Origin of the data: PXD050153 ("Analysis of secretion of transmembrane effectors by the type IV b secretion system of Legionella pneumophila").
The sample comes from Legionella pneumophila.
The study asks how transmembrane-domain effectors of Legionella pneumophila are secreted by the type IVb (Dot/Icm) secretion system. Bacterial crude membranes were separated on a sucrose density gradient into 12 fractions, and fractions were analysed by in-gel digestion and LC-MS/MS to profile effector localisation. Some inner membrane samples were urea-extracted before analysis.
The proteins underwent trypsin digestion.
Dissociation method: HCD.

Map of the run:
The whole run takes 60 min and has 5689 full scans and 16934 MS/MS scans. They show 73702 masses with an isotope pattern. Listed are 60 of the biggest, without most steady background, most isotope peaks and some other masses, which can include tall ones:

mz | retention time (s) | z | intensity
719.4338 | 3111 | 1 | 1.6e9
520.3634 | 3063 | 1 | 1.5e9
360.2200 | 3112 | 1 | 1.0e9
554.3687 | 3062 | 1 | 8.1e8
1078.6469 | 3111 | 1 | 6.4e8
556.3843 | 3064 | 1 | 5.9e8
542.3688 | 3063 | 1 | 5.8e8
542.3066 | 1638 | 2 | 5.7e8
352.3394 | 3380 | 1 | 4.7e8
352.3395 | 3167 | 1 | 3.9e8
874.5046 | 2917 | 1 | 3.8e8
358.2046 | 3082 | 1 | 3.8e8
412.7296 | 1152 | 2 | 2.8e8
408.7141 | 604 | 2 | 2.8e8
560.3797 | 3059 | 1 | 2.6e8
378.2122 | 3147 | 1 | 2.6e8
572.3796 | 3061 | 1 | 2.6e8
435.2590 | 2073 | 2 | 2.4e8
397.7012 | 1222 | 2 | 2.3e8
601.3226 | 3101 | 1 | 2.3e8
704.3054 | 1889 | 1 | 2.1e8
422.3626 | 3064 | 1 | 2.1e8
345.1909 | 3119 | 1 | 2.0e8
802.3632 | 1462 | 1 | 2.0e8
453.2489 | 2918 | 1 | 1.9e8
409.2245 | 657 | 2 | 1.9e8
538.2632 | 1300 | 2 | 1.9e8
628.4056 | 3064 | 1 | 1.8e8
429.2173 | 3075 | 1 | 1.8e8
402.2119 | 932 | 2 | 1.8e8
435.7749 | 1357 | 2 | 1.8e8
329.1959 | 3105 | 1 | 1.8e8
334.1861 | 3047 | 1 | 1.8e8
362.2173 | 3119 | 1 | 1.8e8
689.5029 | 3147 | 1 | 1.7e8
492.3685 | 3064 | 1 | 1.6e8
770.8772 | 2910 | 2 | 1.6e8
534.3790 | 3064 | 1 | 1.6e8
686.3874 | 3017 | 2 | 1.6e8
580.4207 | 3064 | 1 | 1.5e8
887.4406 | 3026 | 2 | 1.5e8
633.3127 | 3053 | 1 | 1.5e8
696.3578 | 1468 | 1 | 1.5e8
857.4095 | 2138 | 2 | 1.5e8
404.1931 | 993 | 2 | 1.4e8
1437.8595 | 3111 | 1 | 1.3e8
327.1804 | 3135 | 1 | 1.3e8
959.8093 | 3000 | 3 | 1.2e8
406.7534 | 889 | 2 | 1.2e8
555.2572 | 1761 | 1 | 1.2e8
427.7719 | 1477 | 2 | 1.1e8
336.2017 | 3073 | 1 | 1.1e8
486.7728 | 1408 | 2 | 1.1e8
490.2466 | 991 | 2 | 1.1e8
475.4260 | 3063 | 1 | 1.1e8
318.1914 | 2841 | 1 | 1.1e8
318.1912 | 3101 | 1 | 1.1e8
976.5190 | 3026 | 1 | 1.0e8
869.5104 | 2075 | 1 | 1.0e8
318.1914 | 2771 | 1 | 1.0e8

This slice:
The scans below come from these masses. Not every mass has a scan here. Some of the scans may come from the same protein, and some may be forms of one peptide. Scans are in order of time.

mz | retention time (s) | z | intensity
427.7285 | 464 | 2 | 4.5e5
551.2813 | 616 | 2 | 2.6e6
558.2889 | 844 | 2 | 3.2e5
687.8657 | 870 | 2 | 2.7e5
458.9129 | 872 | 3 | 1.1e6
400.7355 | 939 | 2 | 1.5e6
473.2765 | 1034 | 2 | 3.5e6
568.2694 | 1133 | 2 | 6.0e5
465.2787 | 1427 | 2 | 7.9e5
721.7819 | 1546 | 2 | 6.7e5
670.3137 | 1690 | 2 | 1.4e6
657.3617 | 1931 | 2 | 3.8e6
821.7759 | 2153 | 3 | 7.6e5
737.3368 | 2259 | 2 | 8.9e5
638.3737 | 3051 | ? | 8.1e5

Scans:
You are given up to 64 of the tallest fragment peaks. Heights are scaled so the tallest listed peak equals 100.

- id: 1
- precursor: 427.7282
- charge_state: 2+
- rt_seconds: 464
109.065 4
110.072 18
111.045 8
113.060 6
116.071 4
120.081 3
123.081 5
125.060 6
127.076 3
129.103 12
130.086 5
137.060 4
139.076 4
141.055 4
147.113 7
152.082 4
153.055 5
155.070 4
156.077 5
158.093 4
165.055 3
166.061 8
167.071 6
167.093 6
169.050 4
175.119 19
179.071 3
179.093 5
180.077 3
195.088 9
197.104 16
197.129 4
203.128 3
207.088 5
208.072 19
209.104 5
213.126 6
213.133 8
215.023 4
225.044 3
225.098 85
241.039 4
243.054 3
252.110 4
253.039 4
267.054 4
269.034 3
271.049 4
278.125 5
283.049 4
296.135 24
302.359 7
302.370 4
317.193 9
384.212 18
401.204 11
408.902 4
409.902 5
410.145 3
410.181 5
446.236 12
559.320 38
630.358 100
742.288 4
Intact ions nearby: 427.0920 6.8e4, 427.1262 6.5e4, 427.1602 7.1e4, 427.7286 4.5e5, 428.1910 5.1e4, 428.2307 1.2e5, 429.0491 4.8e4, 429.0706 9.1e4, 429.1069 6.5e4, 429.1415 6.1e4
First choice: SHAIEAAR - 99%
From: Uncharacterized protein (JBJ86_13620, A0AAN5PJ70)
Fragment assignments:
110.072: immonium H
158.093: y1-NH3
175.119: y1
197.104: a2
207.088: b2-H2O
209.104: int. HA
225.098: b2
278.125: b3-H2O
296.135: b3
317.193: y3
384.212: y7++
446.236: y4
559.320: y5
630.358: y6

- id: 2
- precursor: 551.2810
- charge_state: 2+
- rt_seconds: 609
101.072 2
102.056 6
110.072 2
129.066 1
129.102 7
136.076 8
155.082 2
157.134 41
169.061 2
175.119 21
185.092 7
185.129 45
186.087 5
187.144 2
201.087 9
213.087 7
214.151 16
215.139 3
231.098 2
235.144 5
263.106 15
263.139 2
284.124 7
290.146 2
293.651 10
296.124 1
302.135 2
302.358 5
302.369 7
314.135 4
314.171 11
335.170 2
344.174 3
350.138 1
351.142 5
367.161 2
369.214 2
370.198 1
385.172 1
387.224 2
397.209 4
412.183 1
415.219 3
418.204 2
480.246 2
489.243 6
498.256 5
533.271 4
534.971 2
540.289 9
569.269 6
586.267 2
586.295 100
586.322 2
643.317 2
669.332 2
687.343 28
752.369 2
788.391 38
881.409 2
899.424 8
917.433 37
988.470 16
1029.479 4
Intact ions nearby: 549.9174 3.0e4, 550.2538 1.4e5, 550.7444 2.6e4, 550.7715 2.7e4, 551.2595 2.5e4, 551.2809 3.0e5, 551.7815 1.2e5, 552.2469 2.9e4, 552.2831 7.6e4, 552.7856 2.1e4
First choice: LAETTPAQDR - 99%
From: Uncharacterized protein (JBJ86_13620, A0AAN5PJ70)
Fragment assignments:
101.072: immonium Q
102.056: immonium E
157.134: a2
175.119: y1
185.129: b2
201.087: int. AE
213.087: int. ET-H2O
231.098: int. ET
284.124: int. AET-H2O
290.146: y2
293.651: y5++
302.135: int. AET
314.171: b3
335.170: y6-H2O++
344.174: y6++
387.224: a4
397.209: b4-H2O
412.183: int. PAQD
415.219: b4
418.204: y3
489.243: y4
498.256: b5-H2O
569.269: y5-NH3
586.295: y5
669.332: y6-H2O
687.343: y6
788.391: y7
899.424: y8-H2O
917.433: y8
988.470: y9

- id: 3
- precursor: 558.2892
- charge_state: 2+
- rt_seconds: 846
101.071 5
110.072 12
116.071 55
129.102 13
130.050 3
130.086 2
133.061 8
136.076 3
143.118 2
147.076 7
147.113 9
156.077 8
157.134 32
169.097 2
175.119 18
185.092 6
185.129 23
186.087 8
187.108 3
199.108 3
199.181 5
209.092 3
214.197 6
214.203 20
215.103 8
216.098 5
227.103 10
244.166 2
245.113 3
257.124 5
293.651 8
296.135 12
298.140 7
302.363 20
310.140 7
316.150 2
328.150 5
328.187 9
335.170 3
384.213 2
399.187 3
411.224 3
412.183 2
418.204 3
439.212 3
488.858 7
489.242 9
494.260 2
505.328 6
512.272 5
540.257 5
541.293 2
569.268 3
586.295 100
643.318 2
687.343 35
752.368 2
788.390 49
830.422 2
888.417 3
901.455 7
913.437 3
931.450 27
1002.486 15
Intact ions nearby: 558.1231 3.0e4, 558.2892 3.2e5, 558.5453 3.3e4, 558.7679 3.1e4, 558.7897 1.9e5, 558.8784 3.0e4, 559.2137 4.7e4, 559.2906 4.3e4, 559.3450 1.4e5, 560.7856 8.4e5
Relative to scan 2, this peptide measures about 14.02 Da heavier. The peaks in common include scan 2's b2, y1, y3, y4, y5, y5++, y6 and y7. Shifted by that mass: scan 2's b3 to 328.187, y8 to 931.450, y9 to 1002.486.
First choice: LAE[Methyl]TTPAQDR - 90%
From: Uncharacterized protein (JBJ86_13620, A0AAN5PJ70)
Fragment assignments:
101.071: immonium Q
157.134: a2
169.097: int. PA
175.119: y1
185.129: b2
187.108: int. AE[Methyl]-CO
199.108: int. TP
215.103: int. AE[Methyl]
227.103: int. E[Methyl]T-H2O
245.113: int. E[Methyl]T
293.651: y5++
298.140: int. AE[Methyl]T-H2O
316.150: int. AE[Methyl]T
328.187: b3
335.170: y6-H2O++
411.224: b4-H2O
412.183: int. PAQD
418.204: y3
489.242: y4
512.272: b5-H2O
569.268: y5-NH3
586.295: y5
687.343: y6
788.390: y7
913.437: y8-H2O
931.450: y8
1002.486: y9

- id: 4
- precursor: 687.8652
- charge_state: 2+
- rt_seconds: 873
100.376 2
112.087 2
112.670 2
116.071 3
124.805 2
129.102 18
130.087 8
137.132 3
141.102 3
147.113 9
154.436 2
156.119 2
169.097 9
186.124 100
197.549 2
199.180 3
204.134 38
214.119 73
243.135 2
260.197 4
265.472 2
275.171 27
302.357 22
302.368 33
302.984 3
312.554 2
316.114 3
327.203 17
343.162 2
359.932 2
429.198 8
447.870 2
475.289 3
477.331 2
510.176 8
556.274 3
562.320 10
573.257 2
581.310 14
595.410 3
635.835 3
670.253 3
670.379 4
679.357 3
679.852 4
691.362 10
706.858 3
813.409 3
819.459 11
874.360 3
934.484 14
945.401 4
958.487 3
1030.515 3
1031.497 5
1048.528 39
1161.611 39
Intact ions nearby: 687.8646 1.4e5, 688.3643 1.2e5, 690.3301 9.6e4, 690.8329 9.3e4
First choice: NVINDKESSIAGK - 99%
From: Uncharacterized protein (JBJ86_13620, A0AAN5PJ70)
Fragment assignments:
129.102: y1-H2O
130.087: y1-NH3
147.113: y1
186.124: a2
204.134: y2
214.119: b2
275.171: y3
327.203: b3
343.162: int. IND
475.289: y5
556.274: b5
562.320: y6
581.310: y11++
679.357: prec-NH3++
691.362: y7
813.409: b7
819.459: y8
934.484: y9
1030.515: y10-H2O
1031.497: y10-NH3
1048.528: y10
1161.611: y11

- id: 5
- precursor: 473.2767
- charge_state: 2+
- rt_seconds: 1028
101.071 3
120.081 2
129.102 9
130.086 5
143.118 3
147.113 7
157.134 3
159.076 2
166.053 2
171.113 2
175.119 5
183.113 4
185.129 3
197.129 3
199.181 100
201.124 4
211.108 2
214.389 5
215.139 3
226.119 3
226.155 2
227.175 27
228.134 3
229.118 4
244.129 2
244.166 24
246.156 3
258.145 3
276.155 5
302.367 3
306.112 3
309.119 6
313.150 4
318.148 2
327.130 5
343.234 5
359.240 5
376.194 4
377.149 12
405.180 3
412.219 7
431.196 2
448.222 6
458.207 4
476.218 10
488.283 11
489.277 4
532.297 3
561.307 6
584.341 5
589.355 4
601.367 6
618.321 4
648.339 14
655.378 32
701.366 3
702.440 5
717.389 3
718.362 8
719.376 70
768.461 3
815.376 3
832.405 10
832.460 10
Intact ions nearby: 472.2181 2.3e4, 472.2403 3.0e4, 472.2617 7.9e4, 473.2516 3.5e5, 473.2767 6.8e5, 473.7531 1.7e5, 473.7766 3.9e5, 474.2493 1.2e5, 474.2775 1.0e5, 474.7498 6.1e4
First choice: IIASAM[Oxidation]VPK - 99%
From: Uncharacterized protein (JBJ86_13620, A0AAN5PJ70)
Fragment assignments:
129.102: y1-H2O
130.086: y1-NH3
147.113: y1
157.134: int. IA-CO
159.076: int. AS
185.129: int. IA
197.129: int. VP
199.181: a2
226.155: y2-H2O
227.175: b2
244.166: y2
306.112: int. SAM[Oxidation]
318.148: int. AM[Oxidation]V
343.234: y3
377.149: int. ASAM[Oxidation]
405.180: int. SAM[Oxidation]V
561.307: y5
584.341: y6-CH4SO
648.339: y6
655.378: y7-CH4SO
701.366: y7-H2O
719.376: y7
768.461: y8-CH4SO
832.460: y8

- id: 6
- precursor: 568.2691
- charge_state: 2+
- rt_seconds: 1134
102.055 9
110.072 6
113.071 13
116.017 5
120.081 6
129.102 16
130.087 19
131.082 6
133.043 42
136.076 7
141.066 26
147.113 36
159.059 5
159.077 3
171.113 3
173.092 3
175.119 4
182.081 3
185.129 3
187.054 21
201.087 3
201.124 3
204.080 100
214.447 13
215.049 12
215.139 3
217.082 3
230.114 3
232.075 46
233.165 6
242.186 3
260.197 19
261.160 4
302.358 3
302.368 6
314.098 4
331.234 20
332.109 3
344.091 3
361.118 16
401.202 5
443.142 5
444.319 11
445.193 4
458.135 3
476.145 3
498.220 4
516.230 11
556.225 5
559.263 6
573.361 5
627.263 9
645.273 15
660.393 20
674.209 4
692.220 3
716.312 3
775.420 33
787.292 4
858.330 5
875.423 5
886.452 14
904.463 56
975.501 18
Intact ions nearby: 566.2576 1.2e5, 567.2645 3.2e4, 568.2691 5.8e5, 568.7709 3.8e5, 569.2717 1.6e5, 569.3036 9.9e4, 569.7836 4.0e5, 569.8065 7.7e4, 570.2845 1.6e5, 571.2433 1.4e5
First choice: C[Carbamidomethyl]AEDSELAIK - 99%
From: Uncharacterized protein (JBJ86_13620, A0AAN5PJ70)
Fragment assignments:
102.055: immonium E
129.102: y1-H2O
130.087: y1-NH3
133.043: a1
147.113: y1
173.092: int. AE-CO
185.129: int. LA
201.087: int. AE
204.080: a2
217.082: int. SE
232.075: b2
242.186: y2-H2O
260.197: y2
314.098: int. EDS-H2O
331.234: y3
332.109: int. EDS
361.118: b3
401.202: int. SELA
444.319: y4
445.193: int. DSEL
458.135: b4-H2O
476.145: b4
559.263: prec-H2O++
573.361: y5
660.393: y6
674.209: b6-H2O
692.220: b6
775.420: y7
787.292: b7-H2O
858.330: b8-H2O
886.452: y8-H2O
904.463: y8
975.501: y9

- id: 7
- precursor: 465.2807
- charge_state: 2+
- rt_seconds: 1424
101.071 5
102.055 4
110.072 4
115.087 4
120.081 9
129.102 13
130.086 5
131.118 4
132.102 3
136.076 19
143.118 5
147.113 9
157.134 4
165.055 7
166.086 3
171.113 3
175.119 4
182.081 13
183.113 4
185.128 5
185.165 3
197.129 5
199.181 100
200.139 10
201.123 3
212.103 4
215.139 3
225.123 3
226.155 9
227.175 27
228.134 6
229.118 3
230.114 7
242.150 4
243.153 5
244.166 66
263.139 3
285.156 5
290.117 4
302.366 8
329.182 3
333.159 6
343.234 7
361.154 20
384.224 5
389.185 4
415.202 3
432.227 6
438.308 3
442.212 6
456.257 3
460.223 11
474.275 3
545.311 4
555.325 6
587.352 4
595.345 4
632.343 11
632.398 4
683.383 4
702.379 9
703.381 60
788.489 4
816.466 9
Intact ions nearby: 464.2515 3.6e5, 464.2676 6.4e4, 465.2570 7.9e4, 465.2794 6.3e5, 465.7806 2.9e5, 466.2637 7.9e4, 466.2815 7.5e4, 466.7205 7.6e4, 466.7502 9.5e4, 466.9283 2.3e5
Compared with scan 5, the neutral mass is about 15.99 Da lighter. Shared peaks include that scan's b2, y1, y2 and y3. Shifted by that mass: scan 5's y5 to 545.311, y6 to 632.343, y7 to 703.381, y8 to 816.466.
First choice: IIASAMVPK - 99%
From: Uncharacterized protein (JBJ86_13620, A0AAN5PJ70)
Fragment assignments:
129.102: y1-H2O
130.086: y1-NH3
147.113: y1
157.134: int. IA-CO
185.128: int. IA
197.129: int. VP
199.181: a2
212.103: int. ASA-H2O
226.155: y2-H2O
227.175: b2
230.114: int. ASA
244.166: y2
290.117: int. SAM
343.234: y3
361.154: int. ASAM
389.185: int. SAMV
474.275: y4
545.311: y5
632.343: y6
703.381: y7
816.466: y8

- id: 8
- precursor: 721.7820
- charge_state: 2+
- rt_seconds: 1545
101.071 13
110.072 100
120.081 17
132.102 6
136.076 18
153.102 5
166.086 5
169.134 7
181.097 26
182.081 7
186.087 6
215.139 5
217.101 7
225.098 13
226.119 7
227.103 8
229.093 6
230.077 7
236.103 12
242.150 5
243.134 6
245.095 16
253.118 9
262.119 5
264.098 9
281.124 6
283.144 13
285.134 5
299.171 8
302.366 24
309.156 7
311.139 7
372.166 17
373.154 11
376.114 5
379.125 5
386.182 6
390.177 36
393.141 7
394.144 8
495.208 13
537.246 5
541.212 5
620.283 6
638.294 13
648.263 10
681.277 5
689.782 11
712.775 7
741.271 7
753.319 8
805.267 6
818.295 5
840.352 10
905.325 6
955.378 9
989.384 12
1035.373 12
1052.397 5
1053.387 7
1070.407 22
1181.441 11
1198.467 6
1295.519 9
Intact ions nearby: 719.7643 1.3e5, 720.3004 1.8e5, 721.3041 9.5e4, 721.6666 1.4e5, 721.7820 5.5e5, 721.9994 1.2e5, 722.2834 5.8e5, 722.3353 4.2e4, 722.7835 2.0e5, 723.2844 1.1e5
First choice: M[Oxidation]PQDDSDTFHSF - 99%
From: Uncharacterized protein (JBJ86_13620, A0AAN5PJ70)
Fragment assignments:
101.071: immonium Q
110.072: immonium H
120.081: immonium F
166.086: y1
181.097: b2-CH4SO
217.101: a2
225.098: int. HS
226.119: int. PQ
245.095: b2
253.118: y2
285.134: int. FH
309.156: b3-CH4SO
372.166: y3-H2O
373.154: b3
386.182: int. TFH
390.177: y3
537.246: y4
620.283: y5-H2O
638.294: y5
648.263: y11++
689.782: prec-CH4SO++
712.775: prec-H2O++
741.271: b7-CH4SO
753.319: y6
805.267: b7
840.352: y7
955.378: y8
989.384: b9-CH4SO
1035.373: b9-H2O
1052.397: y9-H2O
1053.387: b9
1070.407: y9
1181.441: y10-NH3
1198.467: y10
1295.519: y11

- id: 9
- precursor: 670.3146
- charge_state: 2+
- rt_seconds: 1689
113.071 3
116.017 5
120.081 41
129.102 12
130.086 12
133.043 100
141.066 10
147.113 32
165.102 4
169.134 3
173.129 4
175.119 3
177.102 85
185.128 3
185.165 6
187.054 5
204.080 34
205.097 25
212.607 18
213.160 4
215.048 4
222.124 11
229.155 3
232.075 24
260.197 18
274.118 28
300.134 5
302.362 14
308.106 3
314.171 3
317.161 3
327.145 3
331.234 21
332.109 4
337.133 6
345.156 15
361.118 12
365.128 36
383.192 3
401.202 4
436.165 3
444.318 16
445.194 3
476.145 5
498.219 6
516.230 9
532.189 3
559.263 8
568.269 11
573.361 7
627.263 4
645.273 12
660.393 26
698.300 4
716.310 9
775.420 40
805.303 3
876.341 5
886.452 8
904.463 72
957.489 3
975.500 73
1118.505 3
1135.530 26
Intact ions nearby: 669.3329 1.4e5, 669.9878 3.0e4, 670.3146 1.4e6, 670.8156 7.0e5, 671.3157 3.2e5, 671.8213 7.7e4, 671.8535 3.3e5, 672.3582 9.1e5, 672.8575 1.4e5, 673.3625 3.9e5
Against scan 6, this peptide measures about 204.09 Da heavier. The peaks in common include scan 6's y2, y3, y4, y5, y6, y7, y8 and y9. Shifted by that mass: scan 6's b2 to 436.165 (b4 here).
First choice: GFC[Carbamidomethyl]AEDSELAIK - 99%
From: Uncharacterized protein (JBJ86_13620, A0AAN5PJ70)
Fragment assignments:
120.081: immonium F
129.102: y1-H2O
130.086: y1-NH3
133.043: immonium C(cam)
147.113: y1
177.102: a2
185.128: int. LA
204.080: int. C[Carbamidomethyl]A-CO
205.097: b2
232.075: int. C[Carbamidomethyl]A
260.197: y2
308.106: int. FC[Carbamidomethyl]
314.171: int. ELA
331.234: y3
332.109: int. EDS
337.133: a3
361.118: int. C[Carbamidomethyl]AE
365.128: b3
401.202: int. SELA
436.165: b4
444.318: y4
445.194: int. DSEL
476.145: int. C[Carbamidomethyl]AED
559.263: y10-H2O++
568.269: y10++
573.361: y5
660.393: y6
775.420: y7
886.452: y8-H2O
904.463: y8
957.489: y9-H2O
975.500: y9
1118.505: y10-NH3
1135.530: y10

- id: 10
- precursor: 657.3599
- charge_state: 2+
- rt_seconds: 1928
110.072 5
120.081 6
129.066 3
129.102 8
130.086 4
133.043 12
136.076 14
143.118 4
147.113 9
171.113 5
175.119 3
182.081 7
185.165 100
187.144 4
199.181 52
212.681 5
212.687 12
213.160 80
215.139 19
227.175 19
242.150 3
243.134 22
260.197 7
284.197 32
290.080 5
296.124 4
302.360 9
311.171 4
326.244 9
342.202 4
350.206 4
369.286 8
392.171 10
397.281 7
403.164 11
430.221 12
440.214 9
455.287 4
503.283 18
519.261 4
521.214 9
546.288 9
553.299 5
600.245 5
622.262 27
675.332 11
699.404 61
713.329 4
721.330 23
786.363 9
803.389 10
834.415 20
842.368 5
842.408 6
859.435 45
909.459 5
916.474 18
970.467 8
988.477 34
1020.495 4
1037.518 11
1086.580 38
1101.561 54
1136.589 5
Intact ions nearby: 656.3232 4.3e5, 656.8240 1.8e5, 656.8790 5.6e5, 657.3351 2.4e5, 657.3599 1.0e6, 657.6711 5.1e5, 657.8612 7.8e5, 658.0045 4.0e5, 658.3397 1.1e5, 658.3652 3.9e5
First choice: LVLEC[Carbamidomethyl]PVNELK - 99%
From: Uncharacterized protein (JBJ86_13620, A0AAN5PJ70)
Fragment assignments:
129.102: y1-H2O
130.086: y1-NH3
133.043: immonium C(cam)
147.113: y1
185.165: a2
213.160: b2
215.139: int. LE-CO
243.134: int. LE
260.197: y2
290.080: int. EC[Carbamidomethyl]
311.171: int. PVN
326.244: b3
342.202: int. VLE
350.206: y6++
403.164: int. LEC[Carbamidomethyl]
430.221: y7++
440.214: int. PVNE
455.287: b4
503.283: y4
553.299: int. PVNEL
699.404: y6
842.408: y7-NH3
859.435: y7
970.467: y8-H2O
988.477: y8
1101.561: y9

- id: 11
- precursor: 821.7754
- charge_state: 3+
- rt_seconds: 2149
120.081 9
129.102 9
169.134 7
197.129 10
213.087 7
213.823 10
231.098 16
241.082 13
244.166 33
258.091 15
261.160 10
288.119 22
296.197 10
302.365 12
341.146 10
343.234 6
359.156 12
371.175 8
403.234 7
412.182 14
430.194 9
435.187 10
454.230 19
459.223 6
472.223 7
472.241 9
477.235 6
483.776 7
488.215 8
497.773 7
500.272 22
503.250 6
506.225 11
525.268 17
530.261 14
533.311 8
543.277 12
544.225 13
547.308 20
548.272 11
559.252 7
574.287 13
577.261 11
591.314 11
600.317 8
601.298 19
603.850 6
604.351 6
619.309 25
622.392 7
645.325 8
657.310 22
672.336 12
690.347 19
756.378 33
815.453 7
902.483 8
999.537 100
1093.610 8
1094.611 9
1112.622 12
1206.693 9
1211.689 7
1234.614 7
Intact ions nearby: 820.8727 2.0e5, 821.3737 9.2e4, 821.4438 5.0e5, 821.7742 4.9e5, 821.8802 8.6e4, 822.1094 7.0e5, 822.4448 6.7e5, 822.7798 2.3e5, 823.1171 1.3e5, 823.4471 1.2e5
First choice: EEPC[Carbamidomethyl]LTKPTPVVLPSTEEIVPK - 90%
From: Uncharacterized protein (JBJ86_13620, A0AAN5PJ70)
Fragment assignments:
129.102: y1-H2O
231.098: a2
241.082: b2-H2O
244.166: y2
296.197: int. PVV
343.234: y3
371.175: int. PC[Carbamidomethyl]L
472.223: int. PC[Carbamidomethyl]LT
500.272: y9++
544.225: int. PSTEE
600.317: int. PC[Carbamidomethyl]LTK
657.310: int. PSTEEI
815.453: y7
902.483: y8
999.537: y9
1094.611: y10-H2O
1112.622: y10
1211.689: y11
1234.614: b11-H2O

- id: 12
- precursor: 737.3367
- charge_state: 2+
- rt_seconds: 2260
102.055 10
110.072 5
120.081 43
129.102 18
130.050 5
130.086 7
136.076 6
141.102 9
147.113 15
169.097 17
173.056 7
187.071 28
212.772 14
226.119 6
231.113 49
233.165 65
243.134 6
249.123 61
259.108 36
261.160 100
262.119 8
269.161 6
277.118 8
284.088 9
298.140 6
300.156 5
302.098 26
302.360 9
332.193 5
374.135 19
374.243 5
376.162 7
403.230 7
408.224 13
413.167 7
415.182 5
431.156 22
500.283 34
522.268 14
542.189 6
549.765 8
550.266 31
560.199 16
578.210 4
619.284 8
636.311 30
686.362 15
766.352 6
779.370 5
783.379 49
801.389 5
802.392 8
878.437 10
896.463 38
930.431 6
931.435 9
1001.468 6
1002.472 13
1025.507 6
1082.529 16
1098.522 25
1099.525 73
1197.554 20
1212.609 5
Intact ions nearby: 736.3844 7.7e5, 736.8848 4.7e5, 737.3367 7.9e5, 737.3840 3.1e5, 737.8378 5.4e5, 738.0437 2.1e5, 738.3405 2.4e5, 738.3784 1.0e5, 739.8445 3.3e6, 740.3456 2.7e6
First choice: EFDGELFNNFNK - 99%
From: Uncharacterized protein (JBJ86_13620, A0AAN5PJ70)
Fragment assignments:
102.055: a1
120.081: immonium F
129.102: y1-H2O
130.086: y1-NH3
147.113: y1
173.056: int. DG
187.071: int. GE
233.165: int. LF-CO
243.134: int. EL
249.123: a2
259.108: b2-H2O
261.160: int. LF
262.119: int. FN
277.118: b2
284.088: int. DGE-H2O
300.156: int. GEL
302.098: int. DGE
374.135: b3-H2O
376.162: int. FNN
408.224: y3
415.182: int. DGEL
431.156: b4-H2O
522.268: y4
560.199: b5-H2O
578.210: b5
619.284: y5-NH3
636.311: y5
766.352: y6-NH3
783.379: y6
896.463: y7
1025.507: y8
1082.529: y9
1197.554: y10

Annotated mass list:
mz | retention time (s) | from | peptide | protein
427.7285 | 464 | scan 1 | SHAIEAAR | Uncharacterized protein (A0AAN5PJ70)
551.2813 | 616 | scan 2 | LAETTPAQDR | Uncharacterized protein (A0AAN5PJ70)
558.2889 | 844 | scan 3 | LAE[Methyl]TTPAQDR | Uncharacterized protein (A0AAN5PJ70)
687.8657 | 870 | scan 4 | NVINDKESSIAGK | Uncharacterized protein (A0AAN5PJ70)
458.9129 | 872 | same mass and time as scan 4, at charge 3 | NVINDKESSIAGK | Uncharacterized protein (A0AAN5PJ70)
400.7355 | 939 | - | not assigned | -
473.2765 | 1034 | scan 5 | IIASAM[Oxidation]VPK | Uncharacterized protein (A0AAN5PJ70)
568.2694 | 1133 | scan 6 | C[Carbamidomethyl]AEDSELAIK | Uncharacterized protein (A0AAN5PJ70)
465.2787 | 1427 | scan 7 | IIASAMVPK | Uncharacterized protein (A0AAN5PJ70)
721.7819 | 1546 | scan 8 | M[Oxidation]PQDDSDTFHSF | Uncharacterized protein (A0AAN5PJ70)
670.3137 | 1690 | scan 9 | GFC[Carbamidomethyl]AEDSELAIK | Uncharacterized protein (A0AAN5PJ70)
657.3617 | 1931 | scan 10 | LVLEC[Carbamidomethyl]PVNELK | Uncharacterized protein (A0AAN5PJ70)
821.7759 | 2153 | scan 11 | EEPC[Carbamidomethyl]LTKPTPVVLPSTEEIVPK | Uncharacterized protein (A0AAN5PJ70)
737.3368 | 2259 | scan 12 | EFDGELFNNFNK | Uncharacterized protein (A0AAN5PJ70)
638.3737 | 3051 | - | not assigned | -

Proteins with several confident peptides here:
- Scans 1, 2, 3, 4, 5, 6, 7, 8, 9, 10, 11 and 12: 10 peptides of Uncharacterized protein (JBJ86_13620, A0AAN5PJ70). These scans cover residues 46-56, 59-78, 108-119, 136-145, 206-218, 237-248 and 335-365 of its 419 residues.